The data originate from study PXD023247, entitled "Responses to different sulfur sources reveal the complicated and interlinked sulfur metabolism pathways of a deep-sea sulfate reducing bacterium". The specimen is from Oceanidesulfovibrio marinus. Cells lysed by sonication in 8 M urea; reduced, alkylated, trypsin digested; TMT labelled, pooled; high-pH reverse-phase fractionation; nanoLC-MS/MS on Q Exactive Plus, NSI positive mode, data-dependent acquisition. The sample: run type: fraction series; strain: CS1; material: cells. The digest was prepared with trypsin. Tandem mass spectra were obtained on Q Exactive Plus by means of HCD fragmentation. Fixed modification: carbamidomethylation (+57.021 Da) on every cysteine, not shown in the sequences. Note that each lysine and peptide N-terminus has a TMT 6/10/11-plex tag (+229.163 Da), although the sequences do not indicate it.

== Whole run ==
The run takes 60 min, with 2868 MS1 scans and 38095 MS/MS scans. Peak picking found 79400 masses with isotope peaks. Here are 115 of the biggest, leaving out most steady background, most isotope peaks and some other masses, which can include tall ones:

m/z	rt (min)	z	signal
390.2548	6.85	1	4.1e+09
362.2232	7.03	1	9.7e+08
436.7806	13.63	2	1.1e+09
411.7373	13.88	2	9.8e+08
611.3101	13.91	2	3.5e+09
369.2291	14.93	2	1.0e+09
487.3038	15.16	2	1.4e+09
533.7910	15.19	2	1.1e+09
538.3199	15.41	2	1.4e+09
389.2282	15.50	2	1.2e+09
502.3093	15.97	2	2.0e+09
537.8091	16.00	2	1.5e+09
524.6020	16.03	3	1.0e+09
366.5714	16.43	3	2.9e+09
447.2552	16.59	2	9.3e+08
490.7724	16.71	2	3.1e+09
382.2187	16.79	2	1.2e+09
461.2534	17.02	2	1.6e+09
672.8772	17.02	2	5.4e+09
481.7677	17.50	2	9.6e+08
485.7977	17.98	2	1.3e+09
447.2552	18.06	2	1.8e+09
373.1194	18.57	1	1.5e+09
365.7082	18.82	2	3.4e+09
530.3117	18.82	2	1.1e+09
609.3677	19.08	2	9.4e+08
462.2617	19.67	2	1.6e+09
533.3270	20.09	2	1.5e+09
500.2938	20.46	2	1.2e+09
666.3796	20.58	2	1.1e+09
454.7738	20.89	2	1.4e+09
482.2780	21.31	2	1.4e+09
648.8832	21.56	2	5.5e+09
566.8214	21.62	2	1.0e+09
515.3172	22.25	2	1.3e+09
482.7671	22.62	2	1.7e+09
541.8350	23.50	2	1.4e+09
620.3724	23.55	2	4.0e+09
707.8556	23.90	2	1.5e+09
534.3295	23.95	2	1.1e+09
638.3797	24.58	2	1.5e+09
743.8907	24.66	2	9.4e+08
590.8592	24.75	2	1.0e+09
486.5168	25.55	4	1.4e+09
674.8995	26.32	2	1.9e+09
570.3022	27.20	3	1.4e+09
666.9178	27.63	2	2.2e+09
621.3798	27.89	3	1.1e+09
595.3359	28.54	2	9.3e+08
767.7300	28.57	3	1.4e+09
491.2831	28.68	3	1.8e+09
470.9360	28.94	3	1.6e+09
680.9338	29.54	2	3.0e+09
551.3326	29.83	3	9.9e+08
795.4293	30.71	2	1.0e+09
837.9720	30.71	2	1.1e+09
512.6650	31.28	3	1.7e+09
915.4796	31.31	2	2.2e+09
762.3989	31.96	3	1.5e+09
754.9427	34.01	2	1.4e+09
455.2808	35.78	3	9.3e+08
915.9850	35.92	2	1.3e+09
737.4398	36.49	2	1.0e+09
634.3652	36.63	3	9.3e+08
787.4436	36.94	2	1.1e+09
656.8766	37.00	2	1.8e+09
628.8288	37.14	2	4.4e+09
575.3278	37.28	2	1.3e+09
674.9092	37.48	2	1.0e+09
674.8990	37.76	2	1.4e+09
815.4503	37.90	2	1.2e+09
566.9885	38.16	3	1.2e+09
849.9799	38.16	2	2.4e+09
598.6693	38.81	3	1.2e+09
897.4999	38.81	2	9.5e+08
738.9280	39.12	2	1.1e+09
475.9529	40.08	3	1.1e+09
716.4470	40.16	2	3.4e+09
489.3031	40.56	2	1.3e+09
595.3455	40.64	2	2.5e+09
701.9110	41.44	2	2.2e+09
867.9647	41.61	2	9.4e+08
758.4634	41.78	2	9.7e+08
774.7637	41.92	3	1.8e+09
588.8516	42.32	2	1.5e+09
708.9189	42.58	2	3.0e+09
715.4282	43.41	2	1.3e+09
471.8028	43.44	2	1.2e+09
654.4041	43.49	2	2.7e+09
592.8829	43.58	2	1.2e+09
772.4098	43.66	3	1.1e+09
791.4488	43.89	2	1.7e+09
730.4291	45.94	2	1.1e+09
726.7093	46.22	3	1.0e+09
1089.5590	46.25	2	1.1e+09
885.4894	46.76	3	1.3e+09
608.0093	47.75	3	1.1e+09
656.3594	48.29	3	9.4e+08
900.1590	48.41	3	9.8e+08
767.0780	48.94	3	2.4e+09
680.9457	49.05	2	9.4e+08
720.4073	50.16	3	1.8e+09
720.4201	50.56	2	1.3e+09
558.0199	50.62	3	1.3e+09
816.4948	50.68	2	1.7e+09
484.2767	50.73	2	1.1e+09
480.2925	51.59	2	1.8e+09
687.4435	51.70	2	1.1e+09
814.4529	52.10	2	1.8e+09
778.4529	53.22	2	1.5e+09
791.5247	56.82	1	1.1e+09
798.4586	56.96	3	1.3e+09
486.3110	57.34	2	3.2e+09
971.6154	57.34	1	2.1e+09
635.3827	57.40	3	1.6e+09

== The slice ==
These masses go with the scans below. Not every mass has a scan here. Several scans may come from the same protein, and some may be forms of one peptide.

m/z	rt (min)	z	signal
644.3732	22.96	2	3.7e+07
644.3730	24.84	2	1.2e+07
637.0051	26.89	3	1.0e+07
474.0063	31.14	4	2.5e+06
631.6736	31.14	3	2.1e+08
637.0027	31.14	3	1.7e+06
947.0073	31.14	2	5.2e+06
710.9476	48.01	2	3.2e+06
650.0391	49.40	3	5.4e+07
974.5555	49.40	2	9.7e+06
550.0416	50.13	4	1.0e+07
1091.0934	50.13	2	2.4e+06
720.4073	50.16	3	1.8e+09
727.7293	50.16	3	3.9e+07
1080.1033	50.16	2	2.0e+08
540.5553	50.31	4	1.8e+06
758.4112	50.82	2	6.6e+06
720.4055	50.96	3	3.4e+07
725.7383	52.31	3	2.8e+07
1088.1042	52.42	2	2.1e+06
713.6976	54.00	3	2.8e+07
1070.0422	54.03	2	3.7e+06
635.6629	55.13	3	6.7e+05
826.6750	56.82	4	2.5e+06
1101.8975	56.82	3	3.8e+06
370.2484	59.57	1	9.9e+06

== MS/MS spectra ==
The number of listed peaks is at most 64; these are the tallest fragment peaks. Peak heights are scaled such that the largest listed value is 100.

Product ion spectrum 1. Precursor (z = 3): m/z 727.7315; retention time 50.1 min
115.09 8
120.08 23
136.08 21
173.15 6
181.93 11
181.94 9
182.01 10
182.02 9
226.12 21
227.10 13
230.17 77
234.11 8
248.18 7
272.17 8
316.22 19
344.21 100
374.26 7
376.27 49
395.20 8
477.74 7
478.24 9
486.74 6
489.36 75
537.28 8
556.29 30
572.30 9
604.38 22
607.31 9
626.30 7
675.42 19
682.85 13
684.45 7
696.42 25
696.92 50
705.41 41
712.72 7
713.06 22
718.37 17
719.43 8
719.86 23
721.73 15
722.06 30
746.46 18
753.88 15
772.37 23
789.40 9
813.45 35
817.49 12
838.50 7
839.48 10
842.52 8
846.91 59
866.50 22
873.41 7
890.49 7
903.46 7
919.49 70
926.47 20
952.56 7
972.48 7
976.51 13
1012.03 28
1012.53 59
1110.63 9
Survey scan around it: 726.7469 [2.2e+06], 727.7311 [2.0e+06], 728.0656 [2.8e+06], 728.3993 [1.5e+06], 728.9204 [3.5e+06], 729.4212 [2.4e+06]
Annotation: none
Candidate sequences: unassigned

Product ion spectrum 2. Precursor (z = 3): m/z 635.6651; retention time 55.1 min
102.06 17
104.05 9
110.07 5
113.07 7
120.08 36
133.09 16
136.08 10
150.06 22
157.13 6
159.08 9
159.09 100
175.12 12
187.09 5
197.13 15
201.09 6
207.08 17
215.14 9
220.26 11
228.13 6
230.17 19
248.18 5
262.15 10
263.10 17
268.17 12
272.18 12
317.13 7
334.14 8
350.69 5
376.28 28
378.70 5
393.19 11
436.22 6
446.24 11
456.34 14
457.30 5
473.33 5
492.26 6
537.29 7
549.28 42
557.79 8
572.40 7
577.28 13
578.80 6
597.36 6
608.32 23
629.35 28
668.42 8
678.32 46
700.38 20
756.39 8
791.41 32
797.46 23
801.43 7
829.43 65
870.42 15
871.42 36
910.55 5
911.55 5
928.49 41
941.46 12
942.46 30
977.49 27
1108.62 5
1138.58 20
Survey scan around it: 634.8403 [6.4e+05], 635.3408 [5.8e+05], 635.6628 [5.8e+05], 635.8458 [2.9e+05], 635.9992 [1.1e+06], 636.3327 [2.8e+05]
Annotation:
175.12: y1
262.15: y2
393.19: y3
492.26: y4
549.28: y5
678.32: y6
791.41: y7
977.49: y8
457.30: b3
629.35: b5
700.38: b6
829.43: b7
928.49: b8
801.43: a7
201.09: int. AE
228.13: int. VAG
102.06: Imm-E
104.05: Imm-M
159.09: Imm-W
230.17: intact tag
Candidate sequences: {"GVAGDAEVWLEGVMSR": 0.99}
Source protein: inorganic diphosphatase (DQK91_20870, A0A6M4XCM7)

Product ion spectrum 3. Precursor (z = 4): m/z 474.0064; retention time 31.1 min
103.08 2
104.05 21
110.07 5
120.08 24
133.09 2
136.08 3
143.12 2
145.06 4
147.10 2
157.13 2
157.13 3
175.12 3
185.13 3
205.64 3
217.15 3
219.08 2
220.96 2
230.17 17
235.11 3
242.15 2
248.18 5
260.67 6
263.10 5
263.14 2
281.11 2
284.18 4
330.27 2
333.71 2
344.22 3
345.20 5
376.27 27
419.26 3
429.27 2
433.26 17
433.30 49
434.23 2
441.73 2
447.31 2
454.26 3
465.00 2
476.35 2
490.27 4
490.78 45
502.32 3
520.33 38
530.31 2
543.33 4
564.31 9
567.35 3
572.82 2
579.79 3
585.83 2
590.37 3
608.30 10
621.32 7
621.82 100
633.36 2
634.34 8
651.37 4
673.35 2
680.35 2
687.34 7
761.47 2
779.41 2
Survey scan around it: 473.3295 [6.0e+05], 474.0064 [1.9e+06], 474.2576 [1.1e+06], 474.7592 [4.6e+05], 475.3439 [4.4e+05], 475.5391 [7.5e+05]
Annotation:
376.27: y1
433.30: y2
217.15: y2 2+
520.33: y3
260.67: y3 2+
651.37: y4
345.20: b1
433.26: b3 2+
490.78: b4 2+
564.31: b5 2+
621.82: b6 2+
687.34: b7 2+
502.32: y3-H2O
633.36: y4-H2O
634.34: y4-NH3
145.06: int. SG
219.08: int. MS
235.11: int. DF-CO
263.10: int. DF
104.05: Imm-M
120.08: Imm-F
136.08: Imm-Y
230.17: intact tag
Candidate sequences: {"DYKDFDMSGK": 0.99}
Source protein: inorganic diphosphatase (DQK91_20870, A0A6M4XCM7)

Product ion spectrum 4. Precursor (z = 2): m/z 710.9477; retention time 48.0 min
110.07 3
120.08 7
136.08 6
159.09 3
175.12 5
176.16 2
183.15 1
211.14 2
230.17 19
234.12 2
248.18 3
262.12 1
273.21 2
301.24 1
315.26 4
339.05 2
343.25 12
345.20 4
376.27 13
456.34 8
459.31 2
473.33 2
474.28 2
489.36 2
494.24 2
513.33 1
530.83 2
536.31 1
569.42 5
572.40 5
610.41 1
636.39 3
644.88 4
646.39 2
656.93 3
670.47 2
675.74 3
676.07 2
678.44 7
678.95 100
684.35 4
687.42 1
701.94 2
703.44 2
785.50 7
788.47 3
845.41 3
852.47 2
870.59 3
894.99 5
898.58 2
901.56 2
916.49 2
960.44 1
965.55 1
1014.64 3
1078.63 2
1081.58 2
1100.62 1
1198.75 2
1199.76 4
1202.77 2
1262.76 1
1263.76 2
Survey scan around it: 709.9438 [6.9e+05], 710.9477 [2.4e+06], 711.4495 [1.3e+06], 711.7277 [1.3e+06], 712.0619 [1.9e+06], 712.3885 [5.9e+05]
Annotation:
376.27: y1
636.39: y3
852.47: y5
965.55: y6
1078.63: y7
343.25: b1
456.34: b2
569.42: b3
670.47: b4
785.50: b5
898.58: b6
459.31: y2-CH4SO
572.40: y3-CH4SO
687.42: y4-CH4SO
788.47: y5-CH4SO
901.56: y6-CH4SO
1014.64: y7-CH4SO
315.26: a1
870.59: a6
678.95: parent-CH4SO 2+
701.94: parent-H2O 2+
230.17: intact tag
Candidate sequences: {"LLLTDIM[+15.9949]K": 0.99}
Source protein: inorganic diphosphatase (DQK91_20870, A0A6M4XCM7)

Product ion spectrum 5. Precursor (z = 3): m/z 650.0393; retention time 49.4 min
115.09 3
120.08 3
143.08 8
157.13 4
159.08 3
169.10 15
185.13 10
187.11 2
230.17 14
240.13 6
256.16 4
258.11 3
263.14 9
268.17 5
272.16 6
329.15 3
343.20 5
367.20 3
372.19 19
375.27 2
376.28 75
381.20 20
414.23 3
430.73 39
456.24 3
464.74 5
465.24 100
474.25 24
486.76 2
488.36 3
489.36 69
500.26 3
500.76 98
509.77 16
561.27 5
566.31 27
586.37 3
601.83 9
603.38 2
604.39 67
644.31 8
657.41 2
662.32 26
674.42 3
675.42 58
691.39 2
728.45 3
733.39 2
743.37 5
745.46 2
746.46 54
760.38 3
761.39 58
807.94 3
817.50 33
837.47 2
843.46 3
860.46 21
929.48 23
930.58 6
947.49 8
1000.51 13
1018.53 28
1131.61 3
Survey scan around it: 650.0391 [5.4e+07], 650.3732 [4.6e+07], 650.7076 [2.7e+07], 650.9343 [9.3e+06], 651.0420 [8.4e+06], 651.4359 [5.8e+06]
Annotation:
376.28: y1
489.36: y2
604.39: y3
675.42: y4
746.46: y5
817.50: y6
930.58: y7
561.27: b3
662.32: b4
761.39: b5
860.46: b6
947.49: b7
1018.53: b8
1131.61: b9
586.37: y3-H2O
657.41: y4-H2O
728.45: y5-H2O
644.31: b4-H2O
743.37: b5-H2O
929.48: b7-H2O
1000.51: b8-H2O
733.39: a5
115.09: int. AA-CO
143.08: int. AA
157.13: int. AL-CO
159.08: int. SA
169.10: int. VS-H2O
185.13: int. AL
187.11: int. VS
256.16: int. ALA
258.11: int. AAD
272.16: int. SAL
329.15: int. AAAD
343.20: int. SALA
230.17: intact tag
Candidate sequences: {"DTDTVVSALAAADLK": 0.99}
Source protein: inorganic diphosphatase (DQK91_20870, A0A6M4XCM7)

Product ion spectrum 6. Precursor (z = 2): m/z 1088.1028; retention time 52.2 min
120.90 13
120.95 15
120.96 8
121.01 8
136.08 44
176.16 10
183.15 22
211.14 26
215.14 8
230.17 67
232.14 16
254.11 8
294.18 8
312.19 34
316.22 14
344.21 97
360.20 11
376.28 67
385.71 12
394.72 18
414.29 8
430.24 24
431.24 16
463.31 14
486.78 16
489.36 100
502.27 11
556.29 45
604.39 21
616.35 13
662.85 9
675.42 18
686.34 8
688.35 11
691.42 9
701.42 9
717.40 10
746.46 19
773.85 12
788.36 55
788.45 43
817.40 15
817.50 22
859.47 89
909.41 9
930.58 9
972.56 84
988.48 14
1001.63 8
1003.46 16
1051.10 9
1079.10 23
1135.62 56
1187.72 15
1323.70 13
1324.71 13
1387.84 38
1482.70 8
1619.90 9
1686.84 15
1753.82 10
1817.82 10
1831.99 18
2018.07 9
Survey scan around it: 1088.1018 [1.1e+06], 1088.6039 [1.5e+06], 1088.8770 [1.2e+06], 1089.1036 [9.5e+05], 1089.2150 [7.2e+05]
Annotation: none
Candidate sequences: unassigned

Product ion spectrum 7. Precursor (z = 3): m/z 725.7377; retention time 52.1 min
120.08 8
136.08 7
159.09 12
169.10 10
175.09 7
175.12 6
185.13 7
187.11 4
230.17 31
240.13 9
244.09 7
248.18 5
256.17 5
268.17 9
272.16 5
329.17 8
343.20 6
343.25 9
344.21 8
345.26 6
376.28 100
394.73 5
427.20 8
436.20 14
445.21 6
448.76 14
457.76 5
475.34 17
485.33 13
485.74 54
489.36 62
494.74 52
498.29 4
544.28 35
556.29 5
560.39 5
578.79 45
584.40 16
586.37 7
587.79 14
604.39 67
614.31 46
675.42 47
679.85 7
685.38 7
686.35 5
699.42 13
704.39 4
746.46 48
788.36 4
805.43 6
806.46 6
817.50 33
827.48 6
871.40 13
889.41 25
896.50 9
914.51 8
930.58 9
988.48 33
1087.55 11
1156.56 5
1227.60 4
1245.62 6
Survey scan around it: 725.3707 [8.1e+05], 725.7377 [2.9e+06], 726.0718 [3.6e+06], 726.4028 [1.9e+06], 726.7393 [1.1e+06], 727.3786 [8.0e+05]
Annotation: none
Candidate sequences: not identified

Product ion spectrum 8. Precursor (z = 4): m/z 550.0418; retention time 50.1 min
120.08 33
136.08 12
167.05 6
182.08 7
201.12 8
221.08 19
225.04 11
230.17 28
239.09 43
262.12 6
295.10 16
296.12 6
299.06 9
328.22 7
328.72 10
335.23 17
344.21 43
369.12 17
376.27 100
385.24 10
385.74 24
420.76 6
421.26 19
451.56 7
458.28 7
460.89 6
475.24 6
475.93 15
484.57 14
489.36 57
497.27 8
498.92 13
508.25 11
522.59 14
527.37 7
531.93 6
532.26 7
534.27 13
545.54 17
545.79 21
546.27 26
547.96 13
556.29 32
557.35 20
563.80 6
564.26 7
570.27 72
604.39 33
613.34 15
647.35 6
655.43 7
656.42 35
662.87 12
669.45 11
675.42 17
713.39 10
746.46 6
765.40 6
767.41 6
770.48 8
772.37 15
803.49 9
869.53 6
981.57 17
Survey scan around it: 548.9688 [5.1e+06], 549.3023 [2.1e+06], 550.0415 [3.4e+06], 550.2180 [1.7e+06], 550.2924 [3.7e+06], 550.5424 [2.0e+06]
Annotation: none
Candidate sequences: no peptide assigned

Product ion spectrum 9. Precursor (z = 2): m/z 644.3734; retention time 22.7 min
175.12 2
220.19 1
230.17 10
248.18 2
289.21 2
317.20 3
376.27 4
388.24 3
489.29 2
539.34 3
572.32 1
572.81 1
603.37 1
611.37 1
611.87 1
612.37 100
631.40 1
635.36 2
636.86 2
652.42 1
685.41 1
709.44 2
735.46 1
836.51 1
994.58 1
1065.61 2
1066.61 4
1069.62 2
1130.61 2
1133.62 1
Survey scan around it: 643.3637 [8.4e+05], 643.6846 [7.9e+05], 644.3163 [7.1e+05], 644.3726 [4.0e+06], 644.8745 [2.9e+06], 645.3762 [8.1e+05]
Annotation:
376.27: y1
539.34: y2
652.42: y3
317.20: b1
388.24: b2
489.29: b3
735.46: y4-CH4SO
836.51: y5-CH4SO
572.32: b4-CH4SO
685.41: b5-CH4SO
289.21: a1
612.37: parent-CH4SO 2+
635.36: parent-H2O 2+
230.17: intact tag
Candidate sequences: {"SATM[+15.9949]IYK": 0.85}
Source protein: inorganic diphosphatase (DQK91_20870, A0A6M4XCM7)

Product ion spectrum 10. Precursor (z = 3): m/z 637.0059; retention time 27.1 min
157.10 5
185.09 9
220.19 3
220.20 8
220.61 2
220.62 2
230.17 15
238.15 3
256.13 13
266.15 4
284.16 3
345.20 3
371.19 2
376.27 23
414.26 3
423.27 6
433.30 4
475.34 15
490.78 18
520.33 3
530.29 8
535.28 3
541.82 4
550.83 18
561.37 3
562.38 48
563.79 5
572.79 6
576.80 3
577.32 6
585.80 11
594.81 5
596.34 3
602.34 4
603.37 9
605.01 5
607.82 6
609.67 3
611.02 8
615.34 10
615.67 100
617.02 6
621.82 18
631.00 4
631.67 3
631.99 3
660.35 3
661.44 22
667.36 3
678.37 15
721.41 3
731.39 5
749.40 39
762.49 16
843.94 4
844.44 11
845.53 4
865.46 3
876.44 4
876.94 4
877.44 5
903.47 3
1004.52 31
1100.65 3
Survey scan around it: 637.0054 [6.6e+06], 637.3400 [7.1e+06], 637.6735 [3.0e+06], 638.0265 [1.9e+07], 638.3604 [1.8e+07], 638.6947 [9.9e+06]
Relative to scan 3, this peptide measures about 16.00 Da heavier. Shared peaks include that scan's b1, b4 2+, b6 2+, y1, y2 and y3. Shifted by that mass: scan 3's y4 to 667.36.
Annotation:
376.27: y1
433.30: y2
520.33: y3
667.36: y4
345.20: b1
490.78: b4 2+
621.82: b6 2+
603.37: y4-CH4SO
865.46: y6-CH4SO
615.67: parent-CH4SO 3+
631.00: parent-H2O 3+
230.17: intact tag
Candidate sequences: {"DYKDFDM[+15.9949]SGK": 0.90}
Source protein: inorganic diphosphatase (DQK91_20870, A0A6M4XCM7)

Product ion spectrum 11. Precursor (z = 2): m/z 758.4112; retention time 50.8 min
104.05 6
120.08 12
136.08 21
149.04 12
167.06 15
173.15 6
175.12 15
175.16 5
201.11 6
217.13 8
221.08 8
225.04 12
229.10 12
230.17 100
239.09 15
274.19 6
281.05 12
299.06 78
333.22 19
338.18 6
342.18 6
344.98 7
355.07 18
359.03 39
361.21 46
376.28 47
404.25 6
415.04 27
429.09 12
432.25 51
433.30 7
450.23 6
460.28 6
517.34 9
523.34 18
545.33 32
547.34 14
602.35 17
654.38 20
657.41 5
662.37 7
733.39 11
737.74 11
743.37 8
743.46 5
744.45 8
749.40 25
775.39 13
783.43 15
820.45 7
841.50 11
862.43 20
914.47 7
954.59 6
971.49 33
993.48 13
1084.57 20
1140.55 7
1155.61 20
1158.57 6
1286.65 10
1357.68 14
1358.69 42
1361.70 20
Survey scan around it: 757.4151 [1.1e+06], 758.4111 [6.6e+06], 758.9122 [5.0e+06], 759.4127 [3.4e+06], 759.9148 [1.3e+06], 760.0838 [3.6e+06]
Annotation:
376.28: y1
523.34: y2
654.38: y3
783.43: y4
914.47: y5
971.49: y6
1084.57: y7
1155.61: y8
361.21: b1
432.25: b2
545.33: b3
602.35: b4
733.39: b5
862.43: b6
993.48: b7
1140.55: b8
333.22: a1
404.25: a2
517.34: a3
749.40: parent-H2O 2+
104.05: Imm-M
120.08: Imm-F
230.17: intact tag
Candidate sequences: {"MALGMEMFK": 0.99}
Source protein: inorganic diphosphatase (DQK91_20870, A0A6M4XCM7)

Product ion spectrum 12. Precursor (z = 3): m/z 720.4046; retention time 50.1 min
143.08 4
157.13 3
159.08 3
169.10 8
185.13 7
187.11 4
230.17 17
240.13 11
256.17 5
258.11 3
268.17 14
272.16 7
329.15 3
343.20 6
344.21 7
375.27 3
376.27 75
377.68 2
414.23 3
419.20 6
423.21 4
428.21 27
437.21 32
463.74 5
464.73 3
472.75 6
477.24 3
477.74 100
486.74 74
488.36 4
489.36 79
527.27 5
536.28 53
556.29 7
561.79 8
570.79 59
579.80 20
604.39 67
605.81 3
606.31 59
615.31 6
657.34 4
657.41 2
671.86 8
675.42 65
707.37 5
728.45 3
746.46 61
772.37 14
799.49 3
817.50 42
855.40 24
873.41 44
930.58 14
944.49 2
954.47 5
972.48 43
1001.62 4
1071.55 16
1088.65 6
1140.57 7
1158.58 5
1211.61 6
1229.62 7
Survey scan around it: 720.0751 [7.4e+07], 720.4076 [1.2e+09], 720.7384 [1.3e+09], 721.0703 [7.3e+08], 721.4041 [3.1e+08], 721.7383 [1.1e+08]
Relative to scan 5, the neutral mass is about 211.10 Da heavier. Shared peaks include that scan's y1, y2, y3, y4, y5, y6 and y7. Shifted by that mass: that scan's b3 to 772.37 (b5 here), b4 to 873.41 (b6 here), b5 to 972.48 (b7 here), b6 to 1071.55 (b8 here), b7 to 1158.58 (b9 here).
Annotation:
376.27: y1
489.36: y2
604.39: y3
675.42: y4
746.46: y5
817.50: y6
930.58: y7
1001.62: y8
1088.65: y9
344.21: b1
556.29: b3
657.34: b4
772.37: b5
873.41: b6
972.48: b7
1071.55: b8
1158.58: b9
1229.62: b10
657.41: y4-H2O
728.45: y5-H2O
799.49: y6-H2O
855.40: b6-H2O
954.47: b7-H2O
1140.57: b9-H2O
1211.61: b10-H2O
944.49: a7
143.08: int. AA
157.13: int. AL-CO
159.08: int. SA
169.10: int. VS-H2O
185.13: int. AL
187.11: int. VS
256.17: int. ALA
258.11: int. AAD
272.16: int. SAL
329.15: int. AAAD
343.20: int. SALA
230.17: intact tag
Candidate sequences: {"NPDTDTVVSALAAADLK": 0.99}
Source protein: inorganic diphosphatase (DQK91_20870, A0A6M4XCM7)

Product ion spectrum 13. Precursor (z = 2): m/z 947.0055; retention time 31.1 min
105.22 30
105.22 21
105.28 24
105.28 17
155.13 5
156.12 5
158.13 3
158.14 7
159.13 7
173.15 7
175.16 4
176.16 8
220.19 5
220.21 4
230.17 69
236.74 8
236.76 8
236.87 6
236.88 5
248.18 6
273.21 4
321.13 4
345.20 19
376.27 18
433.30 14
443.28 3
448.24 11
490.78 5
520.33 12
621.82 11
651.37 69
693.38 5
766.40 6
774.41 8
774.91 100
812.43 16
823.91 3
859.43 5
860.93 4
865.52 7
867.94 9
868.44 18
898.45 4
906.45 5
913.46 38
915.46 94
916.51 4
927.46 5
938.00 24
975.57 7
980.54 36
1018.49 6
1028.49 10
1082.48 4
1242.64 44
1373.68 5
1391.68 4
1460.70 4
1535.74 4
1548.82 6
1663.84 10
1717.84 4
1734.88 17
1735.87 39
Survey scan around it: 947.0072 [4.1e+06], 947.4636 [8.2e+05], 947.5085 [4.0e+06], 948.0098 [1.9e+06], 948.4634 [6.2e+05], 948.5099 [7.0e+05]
The same neutral mass as scan 3, at another charge and at about the same time. The peaks in common include scan 3's b1, b6 2+, y1, y2, y3 and y4.
Annotation:
376.27: y1
433.30: y2
520.33: y3
651.37: y4
766.40: y5
913.46: y6
1028.49: y7
693.38: y8 2+
1548.82: y9
774.91: y9 2+
345.20: b1
865.52: b3
980.54: b4
1242.64: b6
621.82: b6 2+
1373.68: b7
1460.70: b8
938.00: parent-H2O 2+
230.17: intact tag
Candidate sequences: {"DYKDFDMSGK": 0.99}
Source protein: inorganic diphosphatase (DQK91_20870, A0A6M4XCM7)

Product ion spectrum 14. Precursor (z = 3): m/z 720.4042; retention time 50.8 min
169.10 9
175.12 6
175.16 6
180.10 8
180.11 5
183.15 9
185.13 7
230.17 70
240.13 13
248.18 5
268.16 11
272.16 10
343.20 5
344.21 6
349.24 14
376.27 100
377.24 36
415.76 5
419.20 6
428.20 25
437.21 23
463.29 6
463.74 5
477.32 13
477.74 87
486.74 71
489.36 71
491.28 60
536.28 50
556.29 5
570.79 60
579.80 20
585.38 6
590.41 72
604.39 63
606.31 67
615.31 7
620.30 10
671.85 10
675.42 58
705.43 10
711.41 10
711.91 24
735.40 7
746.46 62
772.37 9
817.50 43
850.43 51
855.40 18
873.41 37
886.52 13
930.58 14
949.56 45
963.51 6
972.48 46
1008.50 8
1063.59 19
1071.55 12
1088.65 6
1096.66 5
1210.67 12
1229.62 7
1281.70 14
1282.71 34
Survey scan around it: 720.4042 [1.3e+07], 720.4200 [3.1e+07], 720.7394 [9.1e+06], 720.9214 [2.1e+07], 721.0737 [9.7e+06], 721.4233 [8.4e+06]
The same precursor as scan 12. The peaks in common include scan 12's y1, y2, y3, y4, y5, y6, y7 and y9.
Annotation:
376.27: y1
489.36: y2
604.39: y3
675.42: y4
746.46: y5
817.50: y6
930.58: y7
1088.65: y9
344.21: b1
556.29: b3
772.37: b5
873.41: b6
972.48: b7
1071.55: b8
1229.62: b10
855.40: b6-H2O
272.16: int. SAL
343.20: int. SALA
230.17: intact tag
Candidate sequences: {"NPDTDTVVSALAAADLK": 0.99}
Source protein: inorganic diphosphatase (DQK91_20870, A0A6M4XCM7)
Probably co-isolated: FNPFDLTK, 2+, precursor 720.42. Ions: y2 477.32, b2 491.28, y3 590.41, y4 705.43, b4 735.40, b5 850.43, y6 949.56, b6 963.51, y7 1063.59

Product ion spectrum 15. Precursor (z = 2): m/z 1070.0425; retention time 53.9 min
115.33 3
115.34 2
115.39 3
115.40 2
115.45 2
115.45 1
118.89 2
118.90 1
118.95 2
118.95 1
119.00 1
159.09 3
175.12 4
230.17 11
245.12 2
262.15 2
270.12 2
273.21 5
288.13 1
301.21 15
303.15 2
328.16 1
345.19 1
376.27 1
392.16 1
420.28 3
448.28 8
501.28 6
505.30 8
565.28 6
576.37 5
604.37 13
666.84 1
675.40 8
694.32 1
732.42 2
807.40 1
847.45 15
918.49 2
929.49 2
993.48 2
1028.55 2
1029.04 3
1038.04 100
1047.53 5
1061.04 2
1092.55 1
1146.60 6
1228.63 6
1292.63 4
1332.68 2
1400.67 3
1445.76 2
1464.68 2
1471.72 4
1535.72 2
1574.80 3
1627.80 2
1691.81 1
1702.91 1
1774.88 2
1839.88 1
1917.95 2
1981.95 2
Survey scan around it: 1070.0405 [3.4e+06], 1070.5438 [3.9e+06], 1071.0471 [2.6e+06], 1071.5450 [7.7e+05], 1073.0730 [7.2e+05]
Annotation:
175.12: y1
262.15: y2
565.28: y5
694.32: y6
807.40: y7
993.48: y8
1092.55: y9
1292.63: y11
1464.68: y13
1535.72: y14
1691.81: y16
301.21: b1
448.28: b2
505.30: b3
604.37: b4
675.40: b5
732.42: b6
847.45: b7
918.49: b8
1047.53: b9
1146.60: b10
1332.68: b11
1445.76: b12
1574.80: b13
245.12: y2-NH3
345.19: y3-CH4SO
392.16: y3-NH3
501.28: y5-CH4SO
929.49: y8-CH4SO
1028.55: y9-CH4SO
1228.63: y11-CH4SO
1400.67: y13-CH4SO
1471.72: y14-CH4SO
1627.80: y16-CH4SO
1774.88: y17-CH4SO
273.21: a1
420.28: a2
576.37: a4
1038.04: parent-CH4SO 2+
1061.04: parent-H2O 2+
159.09: Imm-W
230.17: intact tag
Candidate sequences: {"AFGVAGDAEVWLEGVM[+15.9949]SR": 0.99}
Source protein: inorganic diphosphatase (DQK91_20870, A0A6M4XCM7)

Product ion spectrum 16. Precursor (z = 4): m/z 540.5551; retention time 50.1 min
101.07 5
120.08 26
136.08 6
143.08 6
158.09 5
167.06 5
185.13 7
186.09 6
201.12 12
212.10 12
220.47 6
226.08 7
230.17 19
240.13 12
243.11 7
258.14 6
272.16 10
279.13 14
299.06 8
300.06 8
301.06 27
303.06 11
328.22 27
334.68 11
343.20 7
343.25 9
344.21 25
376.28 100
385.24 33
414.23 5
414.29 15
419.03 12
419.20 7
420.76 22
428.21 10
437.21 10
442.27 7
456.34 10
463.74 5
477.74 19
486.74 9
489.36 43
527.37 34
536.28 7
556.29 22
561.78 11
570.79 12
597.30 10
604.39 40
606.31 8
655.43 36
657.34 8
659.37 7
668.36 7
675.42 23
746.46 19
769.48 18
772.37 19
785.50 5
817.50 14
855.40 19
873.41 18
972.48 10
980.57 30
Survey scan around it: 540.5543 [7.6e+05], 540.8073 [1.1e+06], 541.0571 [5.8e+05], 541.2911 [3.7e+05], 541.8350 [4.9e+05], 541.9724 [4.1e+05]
Same neutral mass as scan 14, in a different charge state. Shared peaks include scan 14's b6, b7, y1, y2, y3, y4, y5 and y6.
Annotation:
376.28: y1
489.36: y2
604.39: y3
675.42: y4
746.46: y5
817.50: y6
344.21: b1
556.29: b3
657.34: b4
772.37: b5
873.41: b6
972.48: b7
855.40: b6-H2O
240.13: int. VSA-H2O
258.14: int. VSA
272.16: int. SAL
343.20: int. SALA
230.17: intact tag
Candidate sequences: {"NPDTDTVVSALAAADLK": 0.99}
Source protein: inorganic diphosphatase (DQK91_20870, A0A6M4XCM7)

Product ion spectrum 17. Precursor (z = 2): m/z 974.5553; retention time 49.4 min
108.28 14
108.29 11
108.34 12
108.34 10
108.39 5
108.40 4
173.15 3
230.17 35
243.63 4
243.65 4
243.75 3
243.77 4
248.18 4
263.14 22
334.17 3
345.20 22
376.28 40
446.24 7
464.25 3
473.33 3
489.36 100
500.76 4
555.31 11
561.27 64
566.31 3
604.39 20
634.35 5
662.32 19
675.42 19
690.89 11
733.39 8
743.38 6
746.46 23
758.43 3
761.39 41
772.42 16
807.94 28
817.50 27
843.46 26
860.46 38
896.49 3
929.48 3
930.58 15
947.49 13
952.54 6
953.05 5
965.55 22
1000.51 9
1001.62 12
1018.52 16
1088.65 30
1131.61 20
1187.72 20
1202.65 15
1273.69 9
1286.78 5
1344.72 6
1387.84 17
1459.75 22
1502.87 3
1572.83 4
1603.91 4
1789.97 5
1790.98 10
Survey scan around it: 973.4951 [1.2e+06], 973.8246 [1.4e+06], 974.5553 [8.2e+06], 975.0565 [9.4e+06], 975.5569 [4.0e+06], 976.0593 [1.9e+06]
The same neutral mass as scan 5, in a different charge state and at about the same time. The peaks in common include scan 5's b9, y1, y2, y3, y4, y5, y6 and y7.
Annotation:
376.28: y1
489.36: y2
604.39: y3
675.42: y4
746.46: y5
817.50: y6
930.58: y7
1001.62: y8
1088.65: y9
1187.72: y10
1286.78: y11
1387.84: y12
1502.87: y13
1603.91: y14
345.20: b1
446.24: b2
561.27: b3
662.32: b4
761.39: b5
860.46: b6
947.49: b7
1018.52: b8
1131.61: b9
1202.65: b10
1273.69: b11
1344.72: b12
1459.75: b13
1572.83: b14
743.38: b5-H2O
929.48: b7-H2O
1000.51: b8-H2O
733.39: a5
965.55: parent-H2O 2+
230.17: intact tag
Candidate sequences: {"DTDTVVSALAAADLK": 0.99}
Source protein: inorganic diphosphatase (DQK91_20870, A0A6M4XCM7)

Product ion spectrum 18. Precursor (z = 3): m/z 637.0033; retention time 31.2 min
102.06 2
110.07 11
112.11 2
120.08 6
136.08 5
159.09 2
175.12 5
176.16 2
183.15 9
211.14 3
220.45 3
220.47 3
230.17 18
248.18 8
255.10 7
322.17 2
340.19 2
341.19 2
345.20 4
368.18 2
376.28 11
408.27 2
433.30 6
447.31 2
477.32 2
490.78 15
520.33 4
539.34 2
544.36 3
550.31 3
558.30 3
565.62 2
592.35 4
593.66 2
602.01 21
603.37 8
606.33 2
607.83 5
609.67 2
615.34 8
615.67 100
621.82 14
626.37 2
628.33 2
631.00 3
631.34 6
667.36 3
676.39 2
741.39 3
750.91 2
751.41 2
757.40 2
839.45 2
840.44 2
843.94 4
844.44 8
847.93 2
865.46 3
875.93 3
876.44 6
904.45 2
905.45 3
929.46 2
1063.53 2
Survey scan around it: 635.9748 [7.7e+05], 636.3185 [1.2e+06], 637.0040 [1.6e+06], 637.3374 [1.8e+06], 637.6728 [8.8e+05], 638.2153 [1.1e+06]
Same precursor as scan 10, but 4 min later. Shared peaks include that scan's b1, b4 2+, b6 2+, y1, y2, y3 and y4.
Annotation:
376.28: y1
433.30: y2
520.33: y3
667.36: y4
929.46: y6
345.20: b1
490.78: b4 2+
621.82: b6 2+
603.37: y4-CH4SO
865.46: y6-CH4SO
615.67: parent-CH4SO 3+
631.00: parent-H2O 3+
120.08: Imm-F
136.08: Imm-Y
230.17: intact tag
631.34: parent-H2O 3+ iso1
Candidate sequences: {"DYKDFDM[+15.9949]SGK": 0.99}
Source protein: inorganic diphosphatase (DQK91_20870, A0A6M4XCM7)

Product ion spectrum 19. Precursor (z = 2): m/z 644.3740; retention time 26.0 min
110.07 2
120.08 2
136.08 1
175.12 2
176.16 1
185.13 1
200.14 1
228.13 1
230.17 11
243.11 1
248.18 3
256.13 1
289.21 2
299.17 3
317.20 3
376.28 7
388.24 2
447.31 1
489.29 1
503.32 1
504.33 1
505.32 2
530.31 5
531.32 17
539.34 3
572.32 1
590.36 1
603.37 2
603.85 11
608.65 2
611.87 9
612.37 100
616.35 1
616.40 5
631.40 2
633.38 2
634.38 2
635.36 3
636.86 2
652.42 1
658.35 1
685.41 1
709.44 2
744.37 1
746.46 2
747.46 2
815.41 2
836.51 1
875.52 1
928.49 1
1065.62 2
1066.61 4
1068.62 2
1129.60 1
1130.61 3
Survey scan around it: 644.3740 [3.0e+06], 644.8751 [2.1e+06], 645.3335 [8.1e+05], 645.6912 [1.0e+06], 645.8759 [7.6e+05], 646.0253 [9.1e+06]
The same precursor as scan 9, but 3 min later. Recurring here: that scan's b1, b2, b3, y1, y2 and y3.
Annotation:
376.28: y1
539.34: y2
652.42: y3
317.20: b1
388.24: b2
489.29: b3
836.51: y5-CH4SO
572.32: b4-CH4SO
685.41: b5-CH4SO
289.21: a1
612.37: parent-CH4SO 2+
635.36: parent-H2O 2+
136.08: Imm-Y
230.17: intact tag
Candidate sequences: {"SATM[+15.9949]IYK": 0.75}
Source protein: inorganic diphosphatase (DQK91_20870, A0A6M4XCM7), if the peptide is right

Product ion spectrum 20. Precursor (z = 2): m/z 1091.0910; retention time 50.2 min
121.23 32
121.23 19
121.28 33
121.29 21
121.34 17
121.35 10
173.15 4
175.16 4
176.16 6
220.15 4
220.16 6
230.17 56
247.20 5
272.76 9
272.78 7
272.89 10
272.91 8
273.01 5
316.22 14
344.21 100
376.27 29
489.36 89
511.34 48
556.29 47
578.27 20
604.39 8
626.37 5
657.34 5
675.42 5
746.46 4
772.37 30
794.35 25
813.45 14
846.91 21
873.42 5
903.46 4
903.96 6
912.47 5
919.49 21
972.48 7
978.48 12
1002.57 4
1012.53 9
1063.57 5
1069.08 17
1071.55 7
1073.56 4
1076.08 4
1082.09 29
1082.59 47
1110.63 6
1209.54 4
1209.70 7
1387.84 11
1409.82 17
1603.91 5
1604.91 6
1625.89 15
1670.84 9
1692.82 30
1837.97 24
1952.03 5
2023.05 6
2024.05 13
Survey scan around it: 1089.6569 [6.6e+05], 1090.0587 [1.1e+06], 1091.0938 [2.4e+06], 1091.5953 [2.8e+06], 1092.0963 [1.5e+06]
Annotation: none
Candidate sequences: unassigned

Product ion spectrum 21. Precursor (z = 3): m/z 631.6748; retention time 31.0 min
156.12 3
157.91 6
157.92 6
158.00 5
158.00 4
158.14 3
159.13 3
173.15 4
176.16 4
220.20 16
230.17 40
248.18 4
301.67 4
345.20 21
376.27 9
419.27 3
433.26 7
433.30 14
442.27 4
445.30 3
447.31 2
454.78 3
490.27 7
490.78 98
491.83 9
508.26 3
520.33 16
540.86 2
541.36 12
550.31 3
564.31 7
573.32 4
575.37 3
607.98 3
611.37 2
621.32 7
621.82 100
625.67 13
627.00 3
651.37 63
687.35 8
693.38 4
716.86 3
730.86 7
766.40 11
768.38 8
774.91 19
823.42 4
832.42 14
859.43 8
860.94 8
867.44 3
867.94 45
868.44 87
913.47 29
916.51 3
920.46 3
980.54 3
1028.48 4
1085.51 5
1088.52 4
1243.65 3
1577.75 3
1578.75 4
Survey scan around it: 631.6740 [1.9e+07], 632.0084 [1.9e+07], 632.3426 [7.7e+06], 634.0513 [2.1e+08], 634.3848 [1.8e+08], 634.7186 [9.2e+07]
The same neutral mass as scan 3, in a different charge state and at about the same time. The peaks in common include that scan's b4 2+, b5 2+, b6 2+, b7 2+, y1, y2, y3 and y4.
Annotation:
376.27: y1
433.30: y2
520.33: y3
651.37: y4
766.40: y5
913.47: y6
1028.48: y7
693.38: y8 2+
774.91: y9 2+
345.20: b1
508.26: b2
433.26: b3 2+
980.54: b4
490.78: b4 2+
564.31: b5 2+
621.82: b6 2+
687.35: b7 2+
730.86: b8 2+
625.67: parent-H2O 3+
230.17: intact tag
Candidate sequences: {"DYKDFDMSGK": 0.99}
Source protein: inorganic diphosphatase (DQK91_20870, A0A6M4XCM7)

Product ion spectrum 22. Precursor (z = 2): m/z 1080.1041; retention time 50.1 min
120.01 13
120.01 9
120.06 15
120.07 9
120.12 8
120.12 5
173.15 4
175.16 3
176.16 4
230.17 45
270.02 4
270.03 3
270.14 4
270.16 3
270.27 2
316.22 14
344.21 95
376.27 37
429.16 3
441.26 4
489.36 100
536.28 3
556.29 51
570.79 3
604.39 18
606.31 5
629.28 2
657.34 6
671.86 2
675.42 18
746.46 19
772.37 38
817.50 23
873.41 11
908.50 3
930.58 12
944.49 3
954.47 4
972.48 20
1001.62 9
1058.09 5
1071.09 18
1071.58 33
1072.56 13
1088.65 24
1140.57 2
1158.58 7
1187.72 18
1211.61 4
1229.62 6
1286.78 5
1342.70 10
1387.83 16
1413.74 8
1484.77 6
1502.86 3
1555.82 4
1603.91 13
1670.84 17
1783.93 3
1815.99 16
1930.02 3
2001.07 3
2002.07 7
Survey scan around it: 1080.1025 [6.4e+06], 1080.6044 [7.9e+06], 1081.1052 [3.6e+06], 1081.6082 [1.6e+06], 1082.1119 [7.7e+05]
The same neutral mass as scan 12, at another charge and at about the same time. The peaks in common include that scan's y2, y3, y4, y5, y6, y7, y8 and y9.
Annotation:
376.27: y1
489.36: y2
604.39: y3
675.42: y4
746.46: y5
817.50: y6
930.58: y7
1001.62: y8
1088.65: y9
1187.72: y10
1286.78: y11
1387.83: y12
1502.86: y13
1603.91: y14
1815.99: y16
908.50: y16 2+
344.21: b1
441.26: b2
556.29: b3
657.34: b4
772.37: b5
873.41: b6
972.48: b7
1158.58: b9
1229.62: b10
1342.70: b11
1413.74: b12
1484.77: b13
1555.82: b14
1670.84: b15
1783.93: b16
954.47: b7-H2O
1140.57: b9-H2O
1211.61: b10-H2O
316.22: a1
944.49: a7
1071.09: parent-H2O 2+
1071.58: parent-NH3 2+
429.16: int. PDTD
629.28: int. PDTDTV
230.17: intact tag
Candidate sequences: {"NPDTDTVVSALAAADLK": 0.99}
Source protein: inorganic diphosphatase (DQK91_20870, A0A6M4XCM7)

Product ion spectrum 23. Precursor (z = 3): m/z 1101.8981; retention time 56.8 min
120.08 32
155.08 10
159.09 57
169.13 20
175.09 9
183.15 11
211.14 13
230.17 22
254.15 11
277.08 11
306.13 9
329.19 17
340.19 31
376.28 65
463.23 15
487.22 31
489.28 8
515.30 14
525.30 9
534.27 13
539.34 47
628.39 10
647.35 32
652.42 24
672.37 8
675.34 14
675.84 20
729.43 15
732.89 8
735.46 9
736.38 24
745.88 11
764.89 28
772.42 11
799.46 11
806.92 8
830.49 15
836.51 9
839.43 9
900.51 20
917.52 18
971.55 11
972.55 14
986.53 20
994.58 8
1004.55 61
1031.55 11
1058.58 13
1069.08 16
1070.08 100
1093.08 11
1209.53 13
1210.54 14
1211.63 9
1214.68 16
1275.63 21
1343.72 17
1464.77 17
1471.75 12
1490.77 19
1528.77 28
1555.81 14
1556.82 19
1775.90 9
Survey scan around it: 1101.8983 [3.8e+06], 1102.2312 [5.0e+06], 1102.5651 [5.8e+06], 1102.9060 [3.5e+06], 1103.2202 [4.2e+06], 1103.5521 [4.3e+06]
Compared with scan 9, the neutral mass is about 2015.94 Da heavier. Recurring here: that scan's y1, y2 and y3.
Annotation:
376.28: y1
539.34: y2
652.42: y3
799.46: y4
900.51: y5
971.55: y6
1058.58: y7
1275.63: y9
1471.75: y11
736.38: y11 2+
1528.77: y12
764.89: y12 2+
515.30: b3
628.39: b4
729.43: b5
830.49: b6
917.52: b7
1004.55: b8
1214.68: b10
1343.72: b11
1490.77: b12
1775.90: b14
735.46: y4-CH4SO
836.51: y5-CH4SO
994.58: y7-CH4SO
1211.63: y9-CH4SO
1464.77: y12-CH4SO
732.89: y12-CH4SO 2+
986.53: b8-H2O
155.08: int. GP
183.15: int. PL-CO
211.14: int. PL
254.15: int. VGP
277.08: int. EM[+15.9949]
340.19: int. PLE
487.22: int. PLEM[+15.9949]
159.09: Imm-W
230.17: intact tag
972.55: y6 iso1
Candidate sequences: {"LGDLTTSSPLEM[+15.9949]WVGPVGCSATM[+15.9949]IYK": 0.99}
Source protein: inorganic diphosphatase (DQK91_20870, A0A6M4XCM7)

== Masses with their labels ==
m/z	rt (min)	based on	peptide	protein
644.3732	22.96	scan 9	SATM[+15.9949]IYK	inorganic diphosphatase (A0A6M4XCM7)
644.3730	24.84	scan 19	SATM[+15.9949]IYK (uncertain)	inorganic diphosphatase (A0A6M4XCM7), if the peptide is right
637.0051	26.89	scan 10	DYKDFDM[+15.9949]SGK	inorganic diphosphatase (A0A6M4XCM7)
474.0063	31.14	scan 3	DYKDFDMSGK	inorganic diphosphatase (A0A6M4XCM7)
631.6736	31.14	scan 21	DYKDFDMSGK	inorganic diphosphatase (A0A6M4XCM7)
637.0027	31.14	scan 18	DYKDFDM[+15.9949]SGK	inorganic diphosphatase (A0A6M4XCM7)
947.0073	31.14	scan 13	DYKDFDMSGK	inorganic diphosphatase (A0A6M4XCM7)
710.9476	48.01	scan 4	LLLTDIM[+15.9949]K	inorganic diphosphatase (A0A6M4XCM7)
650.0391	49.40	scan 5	DTDTVVSALAAADLK	inorganic diphosphatase (A0A6M4XCM7)
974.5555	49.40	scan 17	DTDTVVSALAAADLK	inorganic diphosphatase (A0A6M4XCM7)
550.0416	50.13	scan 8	unknown	-
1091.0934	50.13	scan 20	unknown	-
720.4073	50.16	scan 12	NPDTDTVVSALAAADLK	inorganic diphosphatase (A0A6M4XCM7)
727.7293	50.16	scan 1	unknown	-
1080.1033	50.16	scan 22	NPDTDTVVSALAAADLK	inorganic diphosphatase (A0A6M4XCM7)
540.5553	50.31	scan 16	NPDTDTVVSALAAADLK	inorganic diphosphatase (A0A6M4XCM7)
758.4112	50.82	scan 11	MALGMEMFK	inorganic diphosphatase (A0A6M4XCM7)
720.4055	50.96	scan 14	NPDTDTVVSALAAADLK	inorganic diphosphatase (A0A6M4XCM7)
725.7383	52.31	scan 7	unknown	-
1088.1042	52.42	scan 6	unknown	-
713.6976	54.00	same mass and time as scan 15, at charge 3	AFGVAGDAEVWLEGVM[+15.9949]SR	inorganic diphosphatase (A0A6M4XCM7)
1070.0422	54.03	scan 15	AFGVAGDAEVWLEGVM[+15.9949]SR	inorganic diphosphatase (A0A6M4XCM7)
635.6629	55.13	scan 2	GVAGDAEVWLEGVMSR	inorganic diphosphatase (A0A6M4XCM7)
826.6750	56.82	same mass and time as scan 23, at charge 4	LGDLTTSSPLEM[+15.9949]WVGPVGCSATM[+15.9949]IYK	inorganic diphosphatase (A0A6M4XCM7)
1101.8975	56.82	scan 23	LGDLTTSSPLEM[+15.9949]WVGPVGCSATM[+15.9949]IYK	inorganic diphosphatase (A0A6M4XCM7)
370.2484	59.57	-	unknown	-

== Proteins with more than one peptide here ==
- Scans 2, 3, 4, 5, 9, 10, 11, 12, 13, 14, 15, 16, 17, 18, 21, 22 and 23: 9 peptides of inorganic diphosphatase (DQK91_20870, A0A6M4XCM7). These scans cover residues 10-26, 97-122, 176-184, 201-210, 249-256 and 274-291 of its 306 residues. Scan 19 may belong here too.